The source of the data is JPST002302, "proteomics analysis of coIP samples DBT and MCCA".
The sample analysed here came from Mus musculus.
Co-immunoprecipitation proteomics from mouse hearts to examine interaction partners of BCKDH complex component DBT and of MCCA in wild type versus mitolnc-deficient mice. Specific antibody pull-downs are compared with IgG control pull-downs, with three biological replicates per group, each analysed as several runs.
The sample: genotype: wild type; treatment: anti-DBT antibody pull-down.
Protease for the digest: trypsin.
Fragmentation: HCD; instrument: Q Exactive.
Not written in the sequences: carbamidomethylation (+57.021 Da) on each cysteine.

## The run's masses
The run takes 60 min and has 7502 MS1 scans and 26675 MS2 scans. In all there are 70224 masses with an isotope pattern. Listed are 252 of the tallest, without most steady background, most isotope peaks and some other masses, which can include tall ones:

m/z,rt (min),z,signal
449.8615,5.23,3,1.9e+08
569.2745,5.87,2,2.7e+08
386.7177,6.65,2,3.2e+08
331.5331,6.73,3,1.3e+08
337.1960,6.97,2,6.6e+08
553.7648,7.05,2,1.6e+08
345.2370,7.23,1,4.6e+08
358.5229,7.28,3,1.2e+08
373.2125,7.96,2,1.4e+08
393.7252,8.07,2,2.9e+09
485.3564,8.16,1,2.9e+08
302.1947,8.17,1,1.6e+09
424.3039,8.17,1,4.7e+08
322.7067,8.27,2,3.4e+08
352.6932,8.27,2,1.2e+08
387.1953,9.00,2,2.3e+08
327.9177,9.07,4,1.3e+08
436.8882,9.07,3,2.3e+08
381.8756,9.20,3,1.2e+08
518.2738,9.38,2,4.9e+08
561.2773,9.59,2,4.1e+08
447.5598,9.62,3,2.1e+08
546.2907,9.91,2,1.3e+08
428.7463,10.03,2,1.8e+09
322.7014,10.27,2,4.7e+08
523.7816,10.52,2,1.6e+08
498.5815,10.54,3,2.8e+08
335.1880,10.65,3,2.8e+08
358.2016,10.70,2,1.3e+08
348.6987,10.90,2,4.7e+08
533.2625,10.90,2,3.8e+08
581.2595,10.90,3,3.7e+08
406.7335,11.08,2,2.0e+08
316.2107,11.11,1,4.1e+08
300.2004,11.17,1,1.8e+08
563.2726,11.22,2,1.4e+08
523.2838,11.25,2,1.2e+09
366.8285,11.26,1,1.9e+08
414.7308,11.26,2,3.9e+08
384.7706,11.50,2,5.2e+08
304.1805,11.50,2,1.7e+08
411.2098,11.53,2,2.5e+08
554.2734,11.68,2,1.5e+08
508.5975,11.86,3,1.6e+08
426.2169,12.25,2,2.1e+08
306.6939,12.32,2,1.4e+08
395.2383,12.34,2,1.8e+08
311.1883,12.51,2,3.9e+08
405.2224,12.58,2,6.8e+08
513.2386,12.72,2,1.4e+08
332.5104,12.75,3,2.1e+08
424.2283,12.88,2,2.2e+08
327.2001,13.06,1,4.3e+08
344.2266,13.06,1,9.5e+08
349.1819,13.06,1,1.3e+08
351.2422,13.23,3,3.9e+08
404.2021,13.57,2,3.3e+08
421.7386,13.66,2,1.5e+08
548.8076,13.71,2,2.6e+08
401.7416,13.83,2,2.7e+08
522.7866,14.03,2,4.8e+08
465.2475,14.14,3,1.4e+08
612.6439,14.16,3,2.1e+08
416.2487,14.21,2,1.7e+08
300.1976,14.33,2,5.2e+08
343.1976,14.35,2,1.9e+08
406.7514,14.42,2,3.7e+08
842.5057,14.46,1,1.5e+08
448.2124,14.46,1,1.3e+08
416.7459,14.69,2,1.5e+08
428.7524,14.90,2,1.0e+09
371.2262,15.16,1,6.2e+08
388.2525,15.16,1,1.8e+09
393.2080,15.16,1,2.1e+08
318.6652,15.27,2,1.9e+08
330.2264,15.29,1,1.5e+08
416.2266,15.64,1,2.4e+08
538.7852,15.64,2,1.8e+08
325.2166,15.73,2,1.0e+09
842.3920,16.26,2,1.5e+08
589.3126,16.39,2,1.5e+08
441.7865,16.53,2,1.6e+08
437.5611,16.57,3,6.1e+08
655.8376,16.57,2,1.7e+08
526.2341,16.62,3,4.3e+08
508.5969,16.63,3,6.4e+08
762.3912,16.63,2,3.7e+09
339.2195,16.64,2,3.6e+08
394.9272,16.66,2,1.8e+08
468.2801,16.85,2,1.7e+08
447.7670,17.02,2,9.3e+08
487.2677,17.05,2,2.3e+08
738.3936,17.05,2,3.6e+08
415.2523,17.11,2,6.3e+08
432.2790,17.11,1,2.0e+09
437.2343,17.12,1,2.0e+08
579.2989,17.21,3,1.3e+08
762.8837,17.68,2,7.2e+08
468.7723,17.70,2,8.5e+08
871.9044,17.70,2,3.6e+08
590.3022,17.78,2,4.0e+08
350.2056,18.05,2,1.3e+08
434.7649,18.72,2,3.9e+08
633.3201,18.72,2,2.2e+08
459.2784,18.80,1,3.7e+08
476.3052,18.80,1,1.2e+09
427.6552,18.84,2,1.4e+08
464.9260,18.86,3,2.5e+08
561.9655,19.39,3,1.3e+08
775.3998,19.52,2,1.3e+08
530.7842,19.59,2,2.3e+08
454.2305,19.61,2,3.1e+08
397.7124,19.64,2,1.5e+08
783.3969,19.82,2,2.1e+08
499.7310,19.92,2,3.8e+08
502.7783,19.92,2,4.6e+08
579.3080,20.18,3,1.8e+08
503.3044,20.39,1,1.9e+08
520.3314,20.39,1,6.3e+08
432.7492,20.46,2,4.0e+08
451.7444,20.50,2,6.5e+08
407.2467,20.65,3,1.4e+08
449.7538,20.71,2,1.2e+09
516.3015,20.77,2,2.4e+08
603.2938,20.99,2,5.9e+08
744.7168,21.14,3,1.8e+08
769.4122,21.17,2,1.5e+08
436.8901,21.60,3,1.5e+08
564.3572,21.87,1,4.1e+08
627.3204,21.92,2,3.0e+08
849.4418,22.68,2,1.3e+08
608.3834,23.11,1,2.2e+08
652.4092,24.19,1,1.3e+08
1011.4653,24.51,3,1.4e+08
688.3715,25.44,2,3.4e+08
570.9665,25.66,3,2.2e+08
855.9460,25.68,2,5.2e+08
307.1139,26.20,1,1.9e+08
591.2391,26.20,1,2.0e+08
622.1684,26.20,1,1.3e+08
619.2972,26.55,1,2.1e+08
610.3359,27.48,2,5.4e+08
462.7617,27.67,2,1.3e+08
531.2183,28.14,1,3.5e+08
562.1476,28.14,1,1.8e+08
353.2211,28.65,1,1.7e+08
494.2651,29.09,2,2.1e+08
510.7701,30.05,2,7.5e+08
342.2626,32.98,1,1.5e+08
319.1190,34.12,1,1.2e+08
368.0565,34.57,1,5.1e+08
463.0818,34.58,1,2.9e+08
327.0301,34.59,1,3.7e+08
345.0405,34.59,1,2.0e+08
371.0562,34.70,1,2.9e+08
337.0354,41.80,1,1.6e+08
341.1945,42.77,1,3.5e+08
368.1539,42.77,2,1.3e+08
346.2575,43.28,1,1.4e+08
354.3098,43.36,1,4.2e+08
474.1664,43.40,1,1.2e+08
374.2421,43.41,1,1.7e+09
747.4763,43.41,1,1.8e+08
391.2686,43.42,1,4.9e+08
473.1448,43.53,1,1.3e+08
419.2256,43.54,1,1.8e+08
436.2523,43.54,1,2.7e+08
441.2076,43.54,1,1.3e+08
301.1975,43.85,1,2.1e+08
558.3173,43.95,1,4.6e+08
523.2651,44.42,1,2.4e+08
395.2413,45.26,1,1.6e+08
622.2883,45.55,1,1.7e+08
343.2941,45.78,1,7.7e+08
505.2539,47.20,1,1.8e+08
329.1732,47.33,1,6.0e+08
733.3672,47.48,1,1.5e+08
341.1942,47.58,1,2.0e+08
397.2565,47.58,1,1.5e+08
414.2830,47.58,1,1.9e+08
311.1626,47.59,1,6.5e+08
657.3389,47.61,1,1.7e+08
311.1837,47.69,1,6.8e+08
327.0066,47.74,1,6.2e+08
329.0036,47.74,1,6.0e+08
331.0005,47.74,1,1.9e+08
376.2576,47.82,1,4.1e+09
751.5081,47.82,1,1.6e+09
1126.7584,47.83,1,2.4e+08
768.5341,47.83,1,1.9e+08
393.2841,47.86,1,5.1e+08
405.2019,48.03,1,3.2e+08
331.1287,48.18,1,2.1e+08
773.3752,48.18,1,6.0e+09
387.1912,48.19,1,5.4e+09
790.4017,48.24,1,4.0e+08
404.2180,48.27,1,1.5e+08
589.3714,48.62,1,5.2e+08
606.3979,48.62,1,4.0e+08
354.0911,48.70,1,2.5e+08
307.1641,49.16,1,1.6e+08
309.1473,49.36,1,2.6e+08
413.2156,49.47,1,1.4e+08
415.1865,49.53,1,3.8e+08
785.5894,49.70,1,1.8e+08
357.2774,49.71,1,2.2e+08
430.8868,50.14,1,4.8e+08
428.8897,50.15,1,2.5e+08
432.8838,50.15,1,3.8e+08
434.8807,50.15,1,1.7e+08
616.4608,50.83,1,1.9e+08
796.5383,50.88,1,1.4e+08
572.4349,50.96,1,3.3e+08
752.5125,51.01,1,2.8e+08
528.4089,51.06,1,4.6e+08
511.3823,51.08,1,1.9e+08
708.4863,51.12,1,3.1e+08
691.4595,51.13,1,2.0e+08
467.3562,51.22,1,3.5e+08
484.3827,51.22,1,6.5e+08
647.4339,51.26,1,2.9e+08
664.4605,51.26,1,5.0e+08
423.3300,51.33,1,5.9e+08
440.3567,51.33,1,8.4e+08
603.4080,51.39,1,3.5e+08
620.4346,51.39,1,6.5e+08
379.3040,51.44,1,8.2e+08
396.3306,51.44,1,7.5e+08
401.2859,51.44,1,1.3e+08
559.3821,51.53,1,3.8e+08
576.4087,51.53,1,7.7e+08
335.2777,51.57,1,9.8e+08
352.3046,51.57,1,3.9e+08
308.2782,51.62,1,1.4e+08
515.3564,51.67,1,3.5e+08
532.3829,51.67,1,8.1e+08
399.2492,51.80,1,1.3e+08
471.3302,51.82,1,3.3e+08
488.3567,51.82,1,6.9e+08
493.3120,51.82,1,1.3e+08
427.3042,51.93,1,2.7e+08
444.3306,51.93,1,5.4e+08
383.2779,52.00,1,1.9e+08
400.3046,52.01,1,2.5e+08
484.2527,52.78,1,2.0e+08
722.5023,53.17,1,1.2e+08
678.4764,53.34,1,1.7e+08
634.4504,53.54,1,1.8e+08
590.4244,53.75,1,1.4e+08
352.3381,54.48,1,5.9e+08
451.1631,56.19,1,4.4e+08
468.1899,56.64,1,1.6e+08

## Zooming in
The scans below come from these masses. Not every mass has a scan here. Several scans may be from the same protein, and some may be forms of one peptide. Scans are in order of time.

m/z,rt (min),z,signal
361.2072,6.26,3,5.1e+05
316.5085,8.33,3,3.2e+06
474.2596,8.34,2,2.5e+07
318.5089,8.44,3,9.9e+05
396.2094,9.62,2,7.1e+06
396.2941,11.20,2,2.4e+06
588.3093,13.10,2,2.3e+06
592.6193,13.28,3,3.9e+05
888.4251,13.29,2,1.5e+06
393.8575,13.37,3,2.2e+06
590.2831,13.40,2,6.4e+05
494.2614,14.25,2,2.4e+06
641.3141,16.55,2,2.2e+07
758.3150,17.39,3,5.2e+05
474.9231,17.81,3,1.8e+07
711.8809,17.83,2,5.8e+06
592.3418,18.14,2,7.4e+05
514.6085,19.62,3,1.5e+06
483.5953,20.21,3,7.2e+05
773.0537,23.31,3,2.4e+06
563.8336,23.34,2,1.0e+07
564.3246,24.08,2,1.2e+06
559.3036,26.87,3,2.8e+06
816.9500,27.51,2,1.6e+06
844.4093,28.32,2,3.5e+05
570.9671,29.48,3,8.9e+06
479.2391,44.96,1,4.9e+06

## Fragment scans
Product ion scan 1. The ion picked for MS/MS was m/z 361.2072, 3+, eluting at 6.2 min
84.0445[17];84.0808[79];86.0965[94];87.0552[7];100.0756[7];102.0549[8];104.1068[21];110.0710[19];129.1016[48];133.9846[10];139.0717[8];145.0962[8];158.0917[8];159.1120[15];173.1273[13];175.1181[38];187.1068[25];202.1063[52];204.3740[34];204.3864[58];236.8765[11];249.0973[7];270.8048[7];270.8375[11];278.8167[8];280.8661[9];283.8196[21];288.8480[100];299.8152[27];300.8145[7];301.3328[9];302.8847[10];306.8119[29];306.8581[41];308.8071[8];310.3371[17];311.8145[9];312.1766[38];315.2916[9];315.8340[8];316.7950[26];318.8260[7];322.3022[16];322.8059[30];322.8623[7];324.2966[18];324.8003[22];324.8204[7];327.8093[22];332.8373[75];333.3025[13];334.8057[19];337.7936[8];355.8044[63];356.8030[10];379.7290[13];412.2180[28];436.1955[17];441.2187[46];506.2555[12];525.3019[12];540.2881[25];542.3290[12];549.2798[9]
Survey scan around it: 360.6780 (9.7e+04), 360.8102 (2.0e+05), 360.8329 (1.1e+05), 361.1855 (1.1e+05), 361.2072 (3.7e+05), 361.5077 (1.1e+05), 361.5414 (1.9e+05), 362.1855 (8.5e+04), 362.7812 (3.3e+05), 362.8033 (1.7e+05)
Assignments: 86.0965: immonium L/I; 84.0808: immonium K-NH3; 441.2187: y3; 175.1181: y1; 312.1766: y2; 412.2180: b4-NH3; 540.2881: y4; 110.0710: immonium H; 84.0445: immonium E-H2O; 525.3019: b5-NH3; 542.3290: b5; 102.0549: immonium E; 158.0917: y1-NH3; 87.0552: immonium N
Matches: {"KSVNIVEHR": 0.99}
Protein: Transcription elongation factor, mitochondrial (Tefm, Q5SSK3)

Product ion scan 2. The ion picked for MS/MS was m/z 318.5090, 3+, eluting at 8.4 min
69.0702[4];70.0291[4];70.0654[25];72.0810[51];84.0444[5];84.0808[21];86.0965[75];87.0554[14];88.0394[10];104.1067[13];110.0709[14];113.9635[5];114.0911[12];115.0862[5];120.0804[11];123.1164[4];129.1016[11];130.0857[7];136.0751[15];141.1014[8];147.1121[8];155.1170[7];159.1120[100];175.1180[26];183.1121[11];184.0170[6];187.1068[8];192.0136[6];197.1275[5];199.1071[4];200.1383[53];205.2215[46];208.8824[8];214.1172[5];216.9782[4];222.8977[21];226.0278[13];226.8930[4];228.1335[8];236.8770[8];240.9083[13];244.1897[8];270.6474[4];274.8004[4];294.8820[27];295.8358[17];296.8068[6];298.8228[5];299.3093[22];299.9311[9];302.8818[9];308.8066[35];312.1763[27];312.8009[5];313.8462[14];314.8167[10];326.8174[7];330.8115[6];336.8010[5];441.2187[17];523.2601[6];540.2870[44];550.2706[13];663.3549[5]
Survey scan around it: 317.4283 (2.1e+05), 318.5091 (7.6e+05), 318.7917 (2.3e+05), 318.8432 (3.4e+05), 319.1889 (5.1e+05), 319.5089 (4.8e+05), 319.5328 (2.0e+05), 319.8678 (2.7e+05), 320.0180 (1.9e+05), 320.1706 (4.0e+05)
Against scan 1, this peptide measures about 128.09 Da lighter. Shared peaks include that scan's y1, y2, y3 and y4.
Assignments: 159.1120: a2; 86.0965: immonium L/I; 72.0810: immonium V; 540.2870: y4; 312.1763: y2; 175.1180: y1; 441.2187: y3; 87.0554: immonium N; 110.0709: immonium H; 187.1068: b2; 523.2601: y4-NH3; 84.0444: immonium E-H2O; 270.6474: y4++
Matches: {"SVNIVEHR": 0.98}
Protein: Transcription elongation factor, mitochondrial (Tefm, Q5SSK3)

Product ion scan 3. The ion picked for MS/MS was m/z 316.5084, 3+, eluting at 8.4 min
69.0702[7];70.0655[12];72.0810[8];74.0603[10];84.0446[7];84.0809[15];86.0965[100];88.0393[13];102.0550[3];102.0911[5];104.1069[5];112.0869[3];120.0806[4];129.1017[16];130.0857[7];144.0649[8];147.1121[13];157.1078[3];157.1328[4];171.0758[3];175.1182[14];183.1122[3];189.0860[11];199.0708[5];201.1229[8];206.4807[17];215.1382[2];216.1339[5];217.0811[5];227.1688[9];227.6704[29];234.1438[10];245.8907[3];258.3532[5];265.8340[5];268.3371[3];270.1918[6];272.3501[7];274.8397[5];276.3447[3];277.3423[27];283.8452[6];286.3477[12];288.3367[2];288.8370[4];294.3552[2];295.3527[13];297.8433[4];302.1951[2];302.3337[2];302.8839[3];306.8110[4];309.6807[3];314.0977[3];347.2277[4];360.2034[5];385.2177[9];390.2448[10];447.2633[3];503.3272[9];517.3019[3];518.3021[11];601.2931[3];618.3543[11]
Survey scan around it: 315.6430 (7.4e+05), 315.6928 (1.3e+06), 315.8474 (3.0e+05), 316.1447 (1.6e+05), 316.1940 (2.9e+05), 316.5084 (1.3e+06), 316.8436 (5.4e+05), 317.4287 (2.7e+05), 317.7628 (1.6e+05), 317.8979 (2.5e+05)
Assignments: 86.0965: immonium L/I; 129.1017: y1-H2O; 84.0809: immonium K-NH3; 147.1121: y1; 88.0393: immonium D; 234.1438: y2; 74.0603: y1++; 385.2177: b3; 130.0857: y1-NH3; 270.1918: b2; 216.1339: y2-H2O; 347.2277: y3; 601.2931: b5; 112.0869: immonium R-NH3
Matches: {"RIDTDLSK": 0.95}
Protein: Succinate dehydrogenase [ubiquinone] iron-sulfur subunit, mitochondrial (Sdhb, Q9CQA3)

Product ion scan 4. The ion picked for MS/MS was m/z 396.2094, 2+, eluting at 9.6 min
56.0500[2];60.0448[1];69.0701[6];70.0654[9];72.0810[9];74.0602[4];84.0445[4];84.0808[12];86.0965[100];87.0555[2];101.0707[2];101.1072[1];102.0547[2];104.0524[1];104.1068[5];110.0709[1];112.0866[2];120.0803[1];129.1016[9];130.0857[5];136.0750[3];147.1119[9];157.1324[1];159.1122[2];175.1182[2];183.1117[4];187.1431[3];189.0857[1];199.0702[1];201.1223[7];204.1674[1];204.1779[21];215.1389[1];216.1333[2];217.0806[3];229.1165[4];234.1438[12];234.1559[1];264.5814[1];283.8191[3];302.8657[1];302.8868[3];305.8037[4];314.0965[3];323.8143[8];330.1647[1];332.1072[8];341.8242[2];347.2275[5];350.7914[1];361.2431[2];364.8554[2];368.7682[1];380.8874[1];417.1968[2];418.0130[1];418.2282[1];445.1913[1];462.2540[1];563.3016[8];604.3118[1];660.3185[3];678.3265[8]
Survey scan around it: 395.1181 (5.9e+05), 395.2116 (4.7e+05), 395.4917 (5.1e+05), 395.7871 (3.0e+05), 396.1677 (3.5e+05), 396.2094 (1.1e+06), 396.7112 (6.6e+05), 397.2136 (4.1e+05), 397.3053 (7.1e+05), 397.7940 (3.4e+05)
Against scan 3, the neutral mass is about 156.10 Da lighter. Recurring here: that scan's y1, y2 and y3. Shifted by that mass: scan 3's b3 to 229.1165 (b2 here), b5 to 445.1913 (b4 here).
Assignments: 86.0965: immonium L/I; 84.0808: immonium K-NH3; 234.1438: y2; 129.1016: y1-H2O; 147.1119: y1; 678.3265: y6; 332.1072: int DTD; 563.3016: y5; 201.1223: a2; 130.0857: y1-NH3; 347.2275: y3; 229.1165: b2; 74.0602: immonium T; 660.3185: y6-H2O; 314.0965: int DTD-H2O; 217.0806: int DT; 216.1333: y2-H2O; 417.1968: a4; 462.2540: y4; 199.0702: int DT-H2O; 60.0448: immonium S; 101.1072: immonium K; 445.1913: b4; 330.1647: b3; 189.0857: int DT-CO
Matches: {"IDTDLSK": 0.99}
Protein: Succinate dehydrogenase [ubiquinone] iron-sulfur subunit, mitochondrial (Sdhb, Q9CQA3)

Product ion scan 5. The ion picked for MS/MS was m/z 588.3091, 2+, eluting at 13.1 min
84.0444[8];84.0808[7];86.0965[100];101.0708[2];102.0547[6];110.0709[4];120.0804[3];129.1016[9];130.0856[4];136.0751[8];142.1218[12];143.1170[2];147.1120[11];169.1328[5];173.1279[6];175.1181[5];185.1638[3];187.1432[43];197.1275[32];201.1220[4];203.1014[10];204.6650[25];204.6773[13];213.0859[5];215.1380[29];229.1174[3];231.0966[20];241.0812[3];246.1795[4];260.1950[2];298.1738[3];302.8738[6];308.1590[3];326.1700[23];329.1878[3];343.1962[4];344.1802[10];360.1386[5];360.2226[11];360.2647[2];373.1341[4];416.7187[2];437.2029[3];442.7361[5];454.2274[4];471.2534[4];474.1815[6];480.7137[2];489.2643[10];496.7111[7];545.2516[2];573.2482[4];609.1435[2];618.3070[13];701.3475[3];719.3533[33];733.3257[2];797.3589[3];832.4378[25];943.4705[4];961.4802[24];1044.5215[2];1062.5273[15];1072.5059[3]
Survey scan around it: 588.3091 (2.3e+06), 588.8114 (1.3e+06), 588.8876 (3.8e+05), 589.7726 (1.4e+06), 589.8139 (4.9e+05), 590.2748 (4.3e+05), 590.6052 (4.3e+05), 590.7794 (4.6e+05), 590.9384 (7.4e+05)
Assignments: 86.0965: immonium L/I; 187.1432: a2; 719.3533: y6; 197.1275: b2-H2O; 215.1380: b2; 832.4378: y7; 961.4802: y8; 326.1700: b3-H2O; 231.0966: int TE; 1062.5273: y9; 618.3070: y5; 360.2226: y3; 147.1120: y1; 489.2643: y4; 203.1014: int TE-CO; 344.1802: b3; 129.1016: y1-H2O; 84.0444: immonium E-H2O; 84.0808: immonium K-NH3; 102.0547: immonium E; 474.1815: int TEEN; 360.1386: int TEE; 213.0859: int TE-H2O; 943.4705: y8-H2O; 373.1341: int EEN; 130.0856: y1-NH3; 471.2534: y4-H2O; 246.1795: y2; 343.1962: y3-NH3; 701.3475: y6-H2O; 1044.5215: y9-H2O; 416.7187: y7++
Matches: {"ITELTEENVK": 0.99}
Protein: DNA-directed RNA polymerase II subunit RPB3 (Polr2c, P97760)

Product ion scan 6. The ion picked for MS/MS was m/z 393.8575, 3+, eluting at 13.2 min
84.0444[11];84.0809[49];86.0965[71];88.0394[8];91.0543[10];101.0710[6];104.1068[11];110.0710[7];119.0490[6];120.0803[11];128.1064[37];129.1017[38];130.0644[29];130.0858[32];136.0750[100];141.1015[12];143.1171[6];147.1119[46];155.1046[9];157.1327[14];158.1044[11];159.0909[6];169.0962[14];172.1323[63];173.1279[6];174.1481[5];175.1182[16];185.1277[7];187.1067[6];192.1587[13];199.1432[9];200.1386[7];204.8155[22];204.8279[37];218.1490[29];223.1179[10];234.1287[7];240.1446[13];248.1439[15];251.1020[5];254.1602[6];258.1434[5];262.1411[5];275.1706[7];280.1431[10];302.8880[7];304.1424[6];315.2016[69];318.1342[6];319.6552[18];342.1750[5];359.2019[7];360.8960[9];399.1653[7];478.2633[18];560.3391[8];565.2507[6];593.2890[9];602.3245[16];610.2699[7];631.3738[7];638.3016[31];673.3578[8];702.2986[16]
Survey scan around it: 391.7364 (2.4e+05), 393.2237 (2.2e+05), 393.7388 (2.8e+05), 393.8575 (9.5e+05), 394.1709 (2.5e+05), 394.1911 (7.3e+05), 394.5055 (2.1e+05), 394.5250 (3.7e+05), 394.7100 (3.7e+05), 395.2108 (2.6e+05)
Assignments: 136.0750: immonium Y; 315.2016: y3; 84.0809: immonium K-NH3; 147.1119: y1; 129.1017: y1-H2O; 130.0858: y1-NH3; 638.3016: b5-CH4SO; 218.1490: y2; 478.2633: y4; 702.2986: b5; 240.1446: b2-CH4SO; 158.1044: y3++; 593.2890: y5; 88.0394: immonium D; 399.1653: int PWD; 200.1386: y2-H2O; 159.0909: immonium W; 304.1424: b2
Matches: {"M[+15.9949]RPWDYPAK": 0.99}
Protein: Small ribosomal subunit protein mS34 (Mrps34, Q9JIK9)

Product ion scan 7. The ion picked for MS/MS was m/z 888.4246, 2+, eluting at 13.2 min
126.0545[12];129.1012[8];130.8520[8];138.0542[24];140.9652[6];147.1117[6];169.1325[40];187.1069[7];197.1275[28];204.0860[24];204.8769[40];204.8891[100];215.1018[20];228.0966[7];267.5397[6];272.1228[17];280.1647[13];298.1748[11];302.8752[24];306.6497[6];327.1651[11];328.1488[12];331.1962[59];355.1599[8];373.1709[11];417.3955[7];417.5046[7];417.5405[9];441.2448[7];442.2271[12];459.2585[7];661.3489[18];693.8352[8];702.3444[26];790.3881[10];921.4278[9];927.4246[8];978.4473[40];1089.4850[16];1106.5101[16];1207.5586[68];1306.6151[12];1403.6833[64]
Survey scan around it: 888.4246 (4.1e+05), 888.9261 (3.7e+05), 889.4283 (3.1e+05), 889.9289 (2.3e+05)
Assignments: 1207.5586: y11; 1403.6833: y13; 331.1962: y3; 978.4473: y9; 169.1325: int PV-CO; 197.1275: int PV; 702.3444: y13++; 215.1018: b2; 661.3489: y6; 272.1228: b3; 1106.5101: y10; 1089.4850: y10-NH3; 280.1647: int TPV-H2O; 1306.6151: y12; 442.2271: y4-NH3; 298.1748: int TPV; 327.1651: int TQP; 373.1709: b4; 790.3881: y7; 921.4278: y8; 355.1599: b4-H2O; 693.8352: y13-NH3++; 129.1012: y1-H2O; 441.2448: y4-H2O; 187.1069: a2; 459.2585: y4; 147.1117: y1
Matches: {"VDGTPVTQGMETTQPSK": 0.99}
Protein: Anti-human Langerin 2G3 lambda chain (G0YP42)

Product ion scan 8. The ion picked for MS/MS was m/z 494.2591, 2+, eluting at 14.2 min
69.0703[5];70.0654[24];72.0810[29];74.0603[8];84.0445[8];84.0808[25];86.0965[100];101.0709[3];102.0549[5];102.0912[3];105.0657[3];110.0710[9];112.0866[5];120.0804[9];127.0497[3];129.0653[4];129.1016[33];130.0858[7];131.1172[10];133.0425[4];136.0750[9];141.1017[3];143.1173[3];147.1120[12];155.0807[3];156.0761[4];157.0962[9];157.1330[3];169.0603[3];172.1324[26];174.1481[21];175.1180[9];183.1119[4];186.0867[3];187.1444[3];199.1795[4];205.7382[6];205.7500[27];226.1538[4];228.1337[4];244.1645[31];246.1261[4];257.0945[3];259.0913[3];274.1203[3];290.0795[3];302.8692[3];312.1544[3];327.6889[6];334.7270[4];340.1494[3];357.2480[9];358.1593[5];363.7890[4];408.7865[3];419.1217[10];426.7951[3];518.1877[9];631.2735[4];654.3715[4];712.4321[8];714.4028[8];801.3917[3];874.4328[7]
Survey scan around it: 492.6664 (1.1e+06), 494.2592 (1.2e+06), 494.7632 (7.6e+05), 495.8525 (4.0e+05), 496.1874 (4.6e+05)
Assignments: 86.0965: immonium L/I; 129.1016: y1-H2O; 244.1645: y2; 72.0810: immonium V; 84.0808: immonium K-NH3; 70.0654: immonium P; 147.1120: y1; 419.1217: int CQ[+0.9840]E; 518.1877: int CQ[+0.9840]EV; 357.2480: y3; 714.4028: y6; 84.0445: immonium E-H2O; 874.4328: y7; 130.0858: y1-NH3; 102.0549: immonium E; 358.1593: int Q[+0.9840]EV; 226.1538: y2-H2O; 246.1261: a2; 133.0425: immonium C(cam); 631.2735: b5; 274.1203: b2; 340.1494: int Q[+0.9840]EV-H2O
Matches: {"ICQ[+0.9840]EVLPK": 0.95}
Protein: Protein NipSnap homolog 2 (Nipsnap2, O55126)

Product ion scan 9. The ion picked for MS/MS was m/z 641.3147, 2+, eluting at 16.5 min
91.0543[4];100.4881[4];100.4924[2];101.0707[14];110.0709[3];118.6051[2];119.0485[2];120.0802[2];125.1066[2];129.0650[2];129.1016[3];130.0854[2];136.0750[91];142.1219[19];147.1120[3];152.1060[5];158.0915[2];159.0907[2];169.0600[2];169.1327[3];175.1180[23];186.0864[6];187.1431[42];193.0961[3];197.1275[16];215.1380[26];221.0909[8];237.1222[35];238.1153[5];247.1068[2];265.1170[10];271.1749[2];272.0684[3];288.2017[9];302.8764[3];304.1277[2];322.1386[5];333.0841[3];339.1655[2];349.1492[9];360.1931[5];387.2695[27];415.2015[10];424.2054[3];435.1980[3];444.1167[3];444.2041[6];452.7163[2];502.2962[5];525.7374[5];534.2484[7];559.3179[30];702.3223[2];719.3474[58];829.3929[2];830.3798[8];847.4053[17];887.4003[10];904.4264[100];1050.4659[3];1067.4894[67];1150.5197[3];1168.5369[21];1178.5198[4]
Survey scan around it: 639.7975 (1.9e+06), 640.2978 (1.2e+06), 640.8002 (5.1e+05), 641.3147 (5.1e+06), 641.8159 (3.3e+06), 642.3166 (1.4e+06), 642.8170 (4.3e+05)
Assignments: 904.4264: y8; 136.0750: immonium Y; 1067.4894: y9; 719.3474: y6; 187.1431: a2; 237.1222: int TY-CO; 559.3179: y5; 387.2695: y3; 215.1380: b2; 175.1180: y1; 1168.5369: y10; 847.4053: y7; 197.1275: b2-H2O; 101.0707: immonium Q; 415.2015: y7-H2O++; 265.1170: int TY; 887.4003: y8-NH3; 288.2017: y2; 349.1492: int YGQ; 221.0909: int YG; 830.3798: y7-NH3; 534.2484: y9++; 186.0864: int GQ; 444.2041: y8-NH3++; 360.1931: b3-H2O; 525.7374: y9-NH3++; 502.2962: y4; 322.1386: int TYG; 193.0961: int YG-CO; 424.2054: y7++; 333.0841: int CGD; 1050.4659: y9-NH3; 1150.5197: y10-H2O; 158.0915: y1-NH3; 829.3929: y7-H2O; 247.1068: int TY-H2O; 702.3223: y6-NH3; 271.1749: y2-NH3; 452.7163: y8++; 304.1277: int TYG-H2O
Matches: {"ITYGQCGDVLR": 0.99}
Protein: Myosin light chain 3 (Myl3, P09542) (or a close relative)

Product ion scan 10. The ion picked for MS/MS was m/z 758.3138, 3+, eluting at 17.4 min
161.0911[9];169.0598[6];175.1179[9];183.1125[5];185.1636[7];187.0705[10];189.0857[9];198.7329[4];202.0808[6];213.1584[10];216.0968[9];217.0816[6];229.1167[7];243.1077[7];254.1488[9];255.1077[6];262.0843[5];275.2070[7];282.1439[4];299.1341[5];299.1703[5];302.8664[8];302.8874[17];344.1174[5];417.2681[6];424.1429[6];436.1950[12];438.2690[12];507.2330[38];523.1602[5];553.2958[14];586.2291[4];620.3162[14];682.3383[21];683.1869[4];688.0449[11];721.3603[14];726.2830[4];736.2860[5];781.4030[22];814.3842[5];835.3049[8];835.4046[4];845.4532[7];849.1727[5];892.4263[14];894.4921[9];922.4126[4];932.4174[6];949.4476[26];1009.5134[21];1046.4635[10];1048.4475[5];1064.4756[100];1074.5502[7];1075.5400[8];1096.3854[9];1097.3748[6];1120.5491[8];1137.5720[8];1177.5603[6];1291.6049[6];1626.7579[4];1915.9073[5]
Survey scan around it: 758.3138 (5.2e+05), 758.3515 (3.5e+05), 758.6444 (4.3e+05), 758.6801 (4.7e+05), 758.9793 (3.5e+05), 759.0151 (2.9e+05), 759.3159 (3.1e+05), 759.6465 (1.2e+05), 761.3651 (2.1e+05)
Assignments: 1064.4756: y10; 507.2330: y4; 949.4476: y9; 620.3162: y5; 892.4263: y8; 721.3603: y6; 436.1950: y3; 187.0705: b2; 1046.4635: y10-H2O; 1096.3854: b10; 175.1179: y1; 216.0968: int NT; 835.3049: b8; 229.1167: int IN[+0.9840]; 1177.5603: y11; 932.4174: y9-NH3; 169.0598: b2-H2O; 1291.6049: y12; 262.0843: int M[+15.9949]N; 344.1174: int N[+0.9840]GGN; 282.1439: b3-H2O; 835.4046: y7; 586.2291: b6-H2O
Matches: {"EGICGSCAM[+15.9949]NIN[+0.9840]GGNTLACTR": 0.99}
Protein: Succinate dehydrogenase [ubiquinone] iron-sulfur subunit, mitochondrial (Sdhb, Q9CQA3)

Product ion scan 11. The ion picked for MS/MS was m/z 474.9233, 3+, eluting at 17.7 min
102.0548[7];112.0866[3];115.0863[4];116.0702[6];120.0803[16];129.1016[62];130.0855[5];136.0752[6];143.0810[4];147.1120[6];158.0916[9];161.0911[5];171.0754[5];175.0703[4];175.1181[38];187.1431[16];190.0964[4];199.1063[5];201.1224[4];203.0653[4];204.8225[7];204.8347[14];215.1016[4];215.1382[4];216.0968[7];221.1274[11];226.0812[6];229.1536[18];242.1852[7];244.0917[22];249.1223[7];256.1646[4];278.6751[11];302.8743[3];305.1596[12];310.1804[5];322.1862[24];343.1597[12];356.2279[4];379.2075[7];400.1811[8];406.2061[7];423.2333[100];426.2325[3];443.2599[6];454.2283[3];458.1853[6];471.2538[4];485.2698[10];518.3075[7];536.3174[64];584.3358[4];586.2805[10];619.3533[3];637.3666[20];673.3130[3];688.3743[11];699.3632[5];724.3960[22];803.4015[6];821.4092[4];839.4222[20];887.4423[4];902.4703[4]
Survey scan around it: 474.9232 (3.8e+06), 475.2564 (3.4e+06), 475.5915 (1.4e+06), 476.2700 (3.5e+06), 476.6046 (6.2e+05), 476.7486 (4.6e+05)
Assignments: 423.2333: y3; 536.3174: y4; 175.1181: y1; 322.1862: y2; 244.0917: int NE; 724.3960: y6; 637.3666: y5; 839.4222: y7; 120.0803: immonium F; 187.1431: int TL-CO; 305.1596: y2-NH3; 343.1597: int NEV; 221.1274: int TF-CO; 485.2698: b4; 158.0916: y1-NH3; 242.1852: b2; 102.0548: immonium E; 216.0968: int NE-CO; 518.3075: y4-H2O; 249.1223: int TF; 406.2061: y3-NH3; 226.0812: int NE-H2O; 458.1853: int NEVD; 310.1804: y5-H2O++; 699.3632: b6; 215.1382: int TL; 821.4092: y7-H2O; 356.2279: b3; 471.2538: int KNEV; 203.0653: int DS; 175.0703: int DS-CO; 215.1016: int VD; 584.3358: b5; 887.4423: b8; 619.3533: y5-H2O; 112.0866: immonium R-NH3
Matches: {"IKNEVDSTLTFR": 0.98}
Protein: Succinate dehydrogenase [ubiquinone] iron-sulfur subunit, mitochondrial (Sdhb, Q9CQA3)

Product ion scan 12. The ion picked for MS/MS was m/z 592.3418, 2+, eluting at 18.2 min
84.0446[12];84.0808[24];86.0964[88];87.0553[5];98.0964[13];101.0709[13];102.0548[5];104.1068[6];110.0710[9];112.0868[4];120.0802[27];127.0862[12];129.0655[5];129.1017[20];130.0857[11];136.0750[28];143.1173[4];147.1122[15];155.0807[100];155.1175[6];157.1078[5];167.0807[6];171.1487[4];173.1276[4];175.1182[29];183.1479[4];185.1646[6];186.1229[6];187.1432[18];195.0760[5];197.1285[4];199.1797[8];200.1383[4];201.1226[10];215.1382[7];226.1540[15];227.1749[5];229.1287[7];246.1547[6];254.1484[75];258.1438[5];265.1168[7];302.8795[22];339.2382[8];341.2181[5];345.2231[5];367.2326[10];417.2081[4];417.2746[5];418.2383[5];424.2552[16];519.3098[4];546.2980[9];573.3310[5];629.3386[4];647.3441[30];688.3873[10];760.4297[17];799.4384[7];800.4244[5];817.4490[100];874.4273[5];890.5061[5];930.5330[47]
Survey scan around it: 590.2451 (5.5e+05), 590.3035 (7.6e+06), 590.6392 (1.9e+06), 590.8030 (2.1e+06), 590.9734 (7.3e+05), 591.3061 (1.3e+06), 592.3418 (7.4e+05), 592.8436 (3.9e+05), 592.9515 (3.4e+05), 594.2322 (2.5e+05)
Assignments: 155.0807: b2; 817.4490: y8; 86.0964: immonium L/I; 254.1484: b3; 930.5330: y9; 647.3441: y6; 175.1182: y1; 187.1432: int LT-CO; 760.4297: y7; 424.2552: b5; 226.1540: a3; 101.0709: immonium Q; 127.0862: a2; 84.0446: immonium Q-NH3; 367.2326: b4; 546.2980: y5; 339.2382: a4; 799.4384: y8-H2O; 215.1382: int LT; 229.1287: y2-NH3; 246.1547: y2; 800.4244: y8-NH3; 418.2383: y4; 157.1078: y1-H2O; 197.1285: int LT-H2O; 112.0868: immonium R-NH3; 629.3386: y6-H2O
Matches: {"[+26.0157]-AGVIGLTQTAAR": 0.90}
Protein: (3R)-3-hydroxyacyl-CoA dehydrogenase (Hsd17b8, P50171)

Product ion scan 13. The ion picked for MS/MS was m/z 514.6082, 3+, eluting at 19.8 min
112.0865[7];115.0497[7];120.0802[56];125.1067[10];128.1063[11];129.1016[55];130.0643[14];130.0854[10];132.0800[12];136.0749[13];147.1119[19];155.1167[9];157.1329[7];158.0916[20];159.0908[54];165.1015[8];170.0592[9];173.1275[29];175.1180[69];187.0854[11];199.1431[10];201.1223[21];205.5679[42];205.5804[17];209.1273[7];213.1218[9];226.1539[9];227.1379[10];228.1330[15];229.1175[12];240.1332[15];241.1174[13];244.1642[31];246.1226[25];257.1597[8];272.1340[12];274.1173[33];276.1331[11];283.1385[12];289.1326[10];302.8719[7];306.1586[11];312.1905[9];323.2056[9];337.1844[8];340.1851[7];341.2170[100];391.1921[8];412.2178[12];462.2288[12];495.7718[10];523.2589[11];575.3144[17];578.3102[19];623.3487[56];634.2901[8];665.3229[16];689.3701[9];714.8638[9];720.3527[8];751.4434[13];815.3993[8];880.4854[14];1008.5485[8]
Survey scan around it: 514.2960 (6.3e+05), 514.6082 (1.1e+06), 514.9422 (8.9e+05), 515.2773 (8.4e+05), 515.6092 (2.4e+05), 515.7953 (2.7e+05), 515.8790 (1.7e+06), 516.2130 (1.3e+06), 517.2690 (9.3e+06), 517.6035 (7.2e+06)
Assignments: 341.2170: y3; 623.3487: y6; 120.0802: immonium F; 129.1016: y1-H2O; 159.0908: immonium W; 244.1642: y2; 173.1275: a2; 201.1223: b2; 578.3102: y10++; 147.1119: y1; 880.4854: y8; 751.4434: y7; 283.1385: int PGQ; 412.2178: int Q[+0.9840]KPG; 227.1379: y2-NH3; 130.0854: y1-NH3; 714.8638: y12++; 323.2056: y3-H2O; 226.1539: y2-H2O; 1008.5485: y9
Matches: {"LSWFQQ[+0.9840]KPGQPPK": 0.95}

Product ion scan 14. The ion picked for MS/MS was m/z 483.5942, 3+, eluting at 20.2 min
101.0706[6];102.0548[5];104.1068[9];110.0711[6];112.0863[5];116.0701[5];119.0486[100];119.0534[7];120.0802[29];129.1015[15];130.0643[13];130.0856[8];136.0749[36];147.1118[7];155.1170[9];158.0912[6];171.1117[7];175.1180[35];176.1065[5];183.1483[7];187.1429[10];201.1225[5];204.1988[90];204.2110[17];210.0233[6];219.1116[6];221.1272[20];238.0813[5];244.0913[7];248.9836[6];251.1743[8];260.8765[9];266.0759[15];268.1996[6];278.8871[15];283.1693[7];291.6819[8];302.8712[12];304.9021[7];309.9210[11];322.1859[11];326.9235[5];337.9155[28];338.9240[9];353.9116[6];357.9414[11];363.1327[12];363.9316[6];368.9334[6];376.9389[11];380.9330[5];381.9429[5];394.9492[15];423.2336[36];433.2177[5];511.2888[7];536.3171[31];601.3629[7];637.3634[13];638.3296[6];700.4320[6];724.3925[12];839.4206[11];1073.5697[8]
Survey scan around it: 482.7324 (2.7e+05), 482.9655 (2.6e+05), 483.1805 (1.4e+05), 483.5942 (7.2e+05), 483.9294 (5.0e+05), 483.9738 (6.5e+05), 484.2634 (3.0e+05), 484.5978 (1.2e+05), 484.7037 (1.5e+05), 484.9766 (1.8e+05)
Compared with scan 11, this peptide measures about 26.01 Da heavier. Shared peaks include scan 11's y1, y2, y3, y4, y5, y6 and y7. Shifted by that mass: scan 11's b2 to 268.1996, b4 to 511.2888.
Assignments: 423.2336: y3; 175.1180: y1; 536.3171: y4; 120.0802: immonium F; 637.3634: y5; 724.3925: y6; 322.1859: y2; 839.4206: y7; 251.1743: b2-NH3; 511.2888: b4; 158.0912: y1-NH3; 268.1996: b2; 102.0548: immonium E; 112.0863: immonium R-NH3
Matches: {"[+26.0157]-IKNEVDSTLTFR": 0.80, "something else": 0.20}
Protein: Succinate dehydrogenase [ubiquinone] iron-sulfur subunit, mitochondrial (Sdhb, Q9CQA3), if the peptide is right

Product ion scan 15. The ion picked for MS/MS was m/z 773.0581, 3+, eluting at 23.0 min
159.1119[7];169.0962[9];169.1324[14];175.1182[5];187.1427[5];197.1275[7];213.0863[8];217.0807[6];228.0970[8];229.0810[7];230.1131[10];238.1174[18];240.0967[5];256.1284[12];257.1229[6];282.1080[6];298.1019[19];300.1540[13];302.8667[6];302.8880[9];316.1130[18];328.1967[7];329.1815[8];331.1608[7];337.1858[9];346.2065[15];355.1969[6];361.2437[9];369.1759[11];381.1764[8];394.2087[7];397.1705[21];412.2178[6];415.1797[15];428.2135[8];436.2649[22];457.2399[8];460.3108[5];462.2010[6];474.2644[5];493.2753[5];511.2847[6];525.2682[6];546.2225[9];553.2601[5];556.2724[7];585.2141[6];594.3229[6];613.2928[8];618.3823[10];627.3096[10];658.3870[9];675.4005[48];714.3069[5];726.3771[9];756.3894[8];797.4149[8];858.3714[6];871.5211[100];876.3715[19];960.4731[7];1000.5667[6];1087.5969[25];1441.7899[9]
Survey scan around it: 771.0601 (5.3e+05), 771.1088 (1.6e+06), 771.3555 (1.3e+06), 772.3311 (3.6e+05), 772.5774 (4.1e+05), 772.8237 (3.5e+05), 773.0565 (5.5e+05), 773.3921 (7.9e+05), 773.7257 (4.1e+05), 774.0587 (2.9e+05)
Assignments: 871.5211: y9; 675.4005: y7; 1087.5969: y11; 436.2649: y9++; 397.1705: b4-H2O; 876.3715: b8; 238.1174: int PAS-H2O; 415.1797: b4; 169.1324: int PV-CO; 300.1540: b3; 256.1284: int PAS; 230.1131: int TQ; 618.3823: y6; 546.2225: b5; 1441.7899: y15; 169.0962: int PA; 361.2437: y3; 428.2135: int TQTP; 197.1275: int PV; 331.1608: int TQT; 355.1969: int PASV; 1000.5667: y10; 511.2847: int PVGGTV; 858.3714: b8-H2O; 412.2178: int PVGGT; 217.0807: int SE; 462.2010: int MTQT; 460.3108: y4
Matches: {"ADIDMTQTPASVSEPVGGTVTIK": 0.75, "something else": 0.25}

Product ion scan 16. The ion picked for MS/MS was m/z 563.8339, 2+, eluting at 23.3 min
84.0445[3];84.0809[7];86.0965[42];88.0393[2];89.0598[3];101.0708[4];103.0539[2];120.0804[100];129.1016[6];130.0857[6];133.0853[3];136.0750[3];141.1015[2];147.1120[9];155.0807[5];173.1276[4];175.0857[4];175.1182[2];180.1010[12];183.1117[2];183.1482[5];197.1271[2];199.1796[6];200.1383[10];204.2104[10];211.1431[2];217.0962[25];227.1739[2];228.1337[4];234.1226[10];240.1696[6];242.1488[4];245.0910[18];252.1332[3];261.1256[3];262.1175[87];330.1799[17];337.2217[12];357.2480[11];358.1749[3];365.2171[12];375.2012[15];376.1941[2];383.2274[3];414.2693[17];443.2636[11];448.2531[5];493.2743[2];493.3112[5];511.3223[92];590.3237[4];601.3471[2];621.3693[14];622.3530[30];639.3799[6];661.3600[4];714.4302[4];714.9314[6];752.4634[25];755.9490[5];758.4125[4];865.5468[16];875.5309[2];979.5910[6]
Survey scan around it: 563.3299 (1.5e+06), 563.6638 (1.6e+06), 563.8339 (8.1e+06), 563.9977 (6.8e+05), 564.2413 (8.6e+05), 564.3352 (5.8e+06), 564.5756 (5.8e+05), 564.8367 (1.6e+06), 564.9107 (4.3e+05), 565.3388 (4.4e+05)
Assignments: 120.0804: immonium F; 511.3223: y5; 262.1175: b2; 86.0965: immonium L/I; 622.3530: y6-NH3; 752.4634: y7; 245.0910: b2-NH3; 414.2693: y4; 865.5468: y8; 375.2012: b3; 365.2171: int PGPI; 357.2480: y3; 234.1226: a2; 200.1383: int NI-CO; 147.1120: y1; 84.0809: immonium K-NH3; 639.3799: y6; 129.1016: y1-H2O; 979.5910: y9; 130.0857: y1-NH3; 199.1796: int II-CO; 183.1482: int PI-CO; 155.0807: int PG; 228.1337: int NI; 101.0708: immonium Q; 242.1488: int IQ; 252.1332: int PGP; 358.1749: b3-NH3; 84.0445: immonium Q-NH3; 211.1431: int PI; 227.1739: int II
Matches: {"FNIIQPGPIK": 0.99}
Protein: 2,4-dienoyl-CoA reductase [(3E)-enoyl-CoA-producing], mitochondrial (Decr1, Q9CQ62)

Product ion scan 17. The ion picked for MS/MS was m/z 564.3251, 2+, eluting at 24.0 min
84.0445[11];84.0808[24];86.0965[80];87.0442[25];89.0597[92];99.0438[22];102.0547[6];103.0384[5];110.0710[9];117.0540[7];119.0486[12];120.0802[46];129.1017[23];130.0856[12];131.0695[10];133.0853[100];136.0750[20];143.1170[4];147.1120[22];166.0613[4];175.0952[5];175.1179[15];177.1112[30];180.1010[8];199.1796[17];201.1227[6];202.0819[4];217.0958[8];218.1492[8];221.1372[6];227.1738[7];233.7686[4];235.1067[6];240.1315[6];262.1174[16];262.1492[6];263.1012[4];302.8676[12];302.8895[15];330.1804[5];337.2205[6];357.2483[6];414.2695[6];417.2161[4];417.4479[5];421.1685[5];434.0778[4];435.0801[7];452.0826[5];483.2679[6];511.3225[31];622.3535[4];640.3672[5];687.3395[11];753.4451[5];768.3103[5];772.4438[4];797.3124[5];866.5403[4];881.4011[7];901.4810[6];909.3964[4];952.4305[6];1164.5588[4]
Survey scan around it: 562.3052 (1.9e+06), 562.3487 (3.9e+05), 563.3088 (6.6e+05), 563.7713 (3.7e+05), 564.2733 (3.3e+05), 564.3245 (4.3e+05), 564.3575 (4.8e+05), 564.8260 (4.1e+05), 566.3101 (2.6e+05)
Against scan 16, the neutral mass is about 0.98 Da heavier. Recurring here: scan 16's b2, y1, y3, y4 and y5. Moved by the same mass: that scan's y6 to 640.3672, y7 to 753.4451, y8 to 866.5403.
Assignments: 86.0965: immonium L/I; 120.0802: immonium F; 511.3225: y5; 84.0808: immonium K-NH3; 129.1017: y1-H2O; 147.1120: y1; 262.1174: b2; 130.0856: y1-NH3; 357.2483: y3; 414.2695: y4; 753.4451: y7; 640.3672: y6; 866.5403: y8
Matches: {"FNIIQ[+0.9840]PGPIK": 0.99}
Protein: 2,4-dienoyl-CoA reductase [(3E)-enoyl-CoA-producing], mitochondrial (Decr1, Q9CQ62)

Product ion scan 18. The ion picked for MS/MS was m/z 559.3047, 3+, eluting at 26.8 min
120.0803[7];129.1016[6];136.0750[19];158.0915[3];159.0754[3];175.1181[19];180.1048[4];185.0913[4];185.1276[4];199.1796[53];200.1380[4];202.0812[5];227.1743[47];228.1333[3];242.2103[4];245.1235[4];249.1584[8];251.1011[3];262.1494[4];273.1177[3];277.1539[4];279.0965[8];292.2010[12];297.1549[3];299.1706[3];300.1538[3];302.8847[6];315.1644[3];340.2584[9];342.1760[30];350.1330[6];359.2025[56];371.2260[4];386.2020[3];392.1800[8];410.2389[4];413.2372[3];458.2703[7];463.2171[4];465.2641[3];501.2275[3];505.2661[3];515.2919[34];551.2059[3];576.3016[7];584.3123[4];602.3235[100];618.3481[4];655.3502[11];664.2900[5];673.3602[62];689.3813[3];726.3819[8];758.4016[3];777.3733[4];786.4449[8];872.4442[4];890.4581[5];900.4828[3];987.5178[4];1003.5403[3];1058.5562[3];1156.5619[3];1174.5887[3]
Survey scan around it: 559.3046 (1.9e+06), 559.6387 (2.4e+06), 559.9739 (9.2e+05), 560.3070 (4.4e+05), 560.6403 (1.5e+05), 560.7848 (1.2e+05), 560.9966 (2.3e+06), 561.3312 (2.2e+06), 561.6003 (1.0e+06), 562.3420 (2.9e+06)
Assignments: no ion series assigned
Matches: none found

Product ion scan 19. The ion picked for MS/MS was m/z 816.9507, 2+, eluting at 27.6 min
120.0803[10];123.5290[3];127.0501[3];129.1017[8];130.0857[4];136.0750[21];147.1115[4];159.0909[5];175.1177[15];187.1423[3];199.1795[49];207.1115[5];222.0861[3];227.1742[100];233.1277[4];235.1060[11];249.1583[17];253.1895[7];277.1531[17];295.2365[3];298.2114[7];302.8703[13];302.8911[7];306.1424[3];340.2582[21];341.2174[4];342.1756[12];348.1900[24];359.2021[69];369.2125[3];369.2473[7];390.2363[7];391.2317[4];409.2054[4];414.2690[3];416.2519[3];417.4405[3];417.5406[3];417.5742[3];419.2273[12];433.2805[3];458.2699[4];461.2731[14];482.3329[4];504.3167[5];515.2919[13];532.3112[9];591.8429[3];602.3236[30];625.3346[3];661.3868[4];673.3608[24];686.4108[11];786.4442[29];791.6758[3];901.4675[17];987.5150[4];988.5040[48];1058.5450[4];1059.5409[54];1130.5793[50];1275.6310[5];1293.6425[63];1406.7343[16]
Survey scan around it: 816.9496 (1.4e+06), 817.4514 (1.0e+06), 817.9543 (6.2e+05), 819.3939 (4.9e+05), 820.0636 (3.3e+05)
Assignments: 227.1742: b2; 359.2021: y3; 1293.6425: y13; 1059.5409: y11; 1130.5793: y12; 199.1795: a2; 988.5040: y10; 602.3236: y6; 786.4442: y8; 348.1900: int IYA; 673.3608: y7; 136.0750: immonium Y; 340.2582: b3; 249.1583: int IY-CO; 277.1531: int IY; 901.4675: y9; 1406.7343: y14; 175.1177: y1; 461.2731: int LIYA; 515.2919: y5; 342.1756: y3-NH3; 419.2273: int IYAA; 235.1060: int YA; 390.2363: int LIY; 207.1115: int YA-CO; 1275.6310: y13-H2O; 458.2699: y4; 306.1424: int YAA
Matches: {"LLIYAASDLASGVPSR": 0.99}

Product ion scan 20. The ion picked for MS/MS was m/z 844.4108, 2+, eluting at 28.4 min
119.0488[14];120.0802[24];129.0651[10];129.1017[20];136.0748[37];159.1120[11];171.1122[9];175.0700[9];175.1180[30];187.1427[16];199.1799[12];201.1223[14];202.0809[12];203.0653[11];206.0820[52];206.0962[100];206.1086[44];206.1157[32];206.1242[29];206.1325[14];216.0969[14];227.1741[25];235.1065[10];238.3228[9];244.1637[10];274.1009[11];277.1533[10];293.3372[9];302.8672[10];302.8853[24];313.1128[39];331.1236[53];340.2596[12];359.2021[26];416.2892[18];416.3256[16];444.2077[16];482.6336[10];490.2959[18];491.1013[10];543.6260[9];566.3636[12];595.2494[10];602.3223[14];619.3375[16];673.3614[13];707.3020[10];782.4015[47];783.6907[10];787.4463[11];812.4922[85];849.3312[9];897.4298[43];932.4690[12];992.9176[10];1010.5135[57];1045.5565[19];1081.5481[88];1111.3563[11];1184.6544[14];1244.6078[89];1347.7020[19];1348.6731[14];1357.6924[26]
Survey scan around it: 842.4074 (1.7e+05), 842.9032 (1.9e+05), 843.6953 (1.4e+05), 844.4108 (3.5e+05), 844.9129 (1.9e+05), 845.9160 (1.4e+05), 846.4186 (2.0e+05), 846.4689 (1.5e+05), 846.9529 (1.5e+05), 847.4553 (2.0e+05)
Assignments: 1244.6078: y10; 1081.5481: y9; 1010.5135: y8; 331.1236: b3; 782.4015: y6; 897.4298: y7; 313.1128: b3-H2O; 136.0748: immonium Y; 175.1180: y1; 1357.6924: y11; 490.2959: y4; 444.2077: b4; 619.3375: y5; 203.0653: b2; 175.0700: a2
Matches: {"DSQLYALDYETLTR": 0.99}
Protein: Small ribosomal subunit protein mS34 (Mrps34, Q9JIK9)

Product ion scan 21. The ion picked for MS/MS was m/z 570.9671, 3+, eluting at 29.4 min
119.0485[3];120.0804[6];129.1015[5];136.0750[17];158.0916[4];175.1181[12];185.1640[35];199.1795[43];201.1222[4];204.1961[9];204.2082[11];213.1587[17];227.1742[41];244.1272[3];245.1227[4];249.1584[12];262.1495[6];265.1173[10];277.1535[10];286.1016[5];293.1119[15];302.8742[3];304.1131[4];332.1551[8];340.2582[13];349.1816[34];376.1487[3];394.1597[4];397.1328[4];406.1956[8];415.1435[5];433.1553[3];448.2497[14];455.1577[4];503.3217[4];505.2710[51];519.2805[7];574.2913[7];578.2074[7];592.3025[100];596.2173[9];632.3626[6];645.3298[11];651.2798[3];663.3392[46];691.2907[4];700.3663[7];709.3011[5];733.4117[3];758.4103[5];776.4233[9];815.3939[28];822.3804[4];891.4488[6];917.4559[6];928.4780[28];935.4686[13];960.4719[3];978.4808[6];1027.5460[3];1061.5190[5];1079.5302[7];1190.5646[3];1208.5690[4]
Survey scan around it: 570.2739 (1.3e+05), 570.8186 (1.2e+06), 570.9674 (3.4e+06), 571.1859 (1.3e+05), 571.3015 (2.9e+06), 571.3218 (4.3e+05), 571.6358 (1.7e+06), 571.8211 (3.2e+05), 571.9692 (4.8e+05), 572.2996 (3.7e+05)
Assignments: 592.3025: y6; 505.2710: y5; 199.1795: a2; 227.1742: b2; 349.1816: y3; 136.0750: immonium Y; 448.2497: y4; 340.2582: b3; 249.1584: int IY-CO; 175.1181: y1; 277.1535: int IY; 332.1551: y3-NH3; 574.2913: y6-H2O; 262.1495: y2; 503.3217: b4; 158.0916: y1-NH3; 245.1227: y2-NH3; 1190.5646: y12-H2O; 244.1272: int SGV
Matches: {"LLIYSTSNLNSGVSSR": 0.75, "something else": 0.25}

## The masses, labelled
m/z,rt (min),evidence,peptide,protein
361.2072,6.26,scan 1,KSVNIVEHR,Tefm
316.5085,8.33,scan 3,RIDTDLSK,Sdhb
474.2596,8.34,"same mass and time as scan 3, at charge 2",RIDTDLSK,Sdhb
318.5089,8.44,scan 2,SVNIVEHR,Tefm
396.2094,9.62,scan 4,IDTDLSK,Sdhb
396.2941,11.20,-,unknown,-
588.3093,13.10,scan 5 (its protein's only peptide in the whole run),ITELTEENVK,Polr2c (rests on one peptide)
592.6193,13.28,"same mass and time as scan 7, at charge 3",VDGTPVTQGMETTQPSK,Anti-human Langerin 2G3 lambda chain (G0YP42)
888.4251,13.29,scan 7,VDGTPVTQGMETTQPSK,Anti-human Langerin 2G3 lambda chain (G0YP42)
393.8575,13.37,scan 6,M[+15.9949]RPWDYPAK,Mrps34
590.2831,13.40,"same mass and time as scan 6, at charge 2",M[+15.9949]RPWDYPAK,Mrps34
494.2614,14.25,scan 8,ICQ[+0.9840]EVLPK,Nipsnap2
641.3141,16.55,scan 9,ITYGQCGDVLR,Myl3 (or a close relative)
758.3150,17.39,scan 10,EGICGSCAM[+15.9949]NIN[+0.9840]GGNTLACTR,Sdhb
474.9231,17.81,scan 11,IKNEVDSTLTFR,Sdhb
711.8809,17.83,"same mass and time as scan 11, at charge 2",IKNEVDSTLTFR,Sdhb
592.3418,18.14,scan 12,[+26.0157]-AGVIGLTQTAAR,Hsd17b8
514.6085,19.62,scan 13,LSWFQQ[+0.9840]KPGQPPK,-
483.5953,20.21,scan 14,[+26.0157]-IKNEVDSTLTFR (uncertain),"Sdhb, if the peptide is right"
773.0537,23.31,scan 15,ADIDMTQTPASVSEPVGGTVTIK (uncertain),-
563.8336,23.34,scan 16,FNIIQPGPIK,Decr1
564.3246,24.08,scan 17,FNIIQ[+0.9840]PGPIK,Decr1
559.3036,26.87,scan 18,unknown,-
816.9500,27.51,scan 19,LLIYAASDLASGVPSR,-
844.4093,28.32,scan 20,DSQLYALDYETLTR,Mrps34
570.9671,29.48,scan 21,LLIYSTSNLNSGVSSR (uncertain),-
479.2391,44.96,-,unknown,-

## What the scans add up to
- Scans 1 and 2: 2 peptides of Transcription elongation factor, mitochondrial (Tefm, Q5SSK3). These scans cover residues 98-106 of its 364 residues.
- Scans 3, 4, 10 and 11: 4 peptides of Succinate dehydrogenase [ubiquinone] iron-sulfur subunit, mitochondrial (Sdhb, Q9CQA3). These scans cover residues 81-92 and 97-125 of its 282 residues. Scan 14 may belong here too.
- Scans 6 and 20: 2 peptides of Small ribosomal subunit protein mS34 (Mrps34, Q9JIK9). These scans cover residues 30-43 and 198-206 of its 218 residues.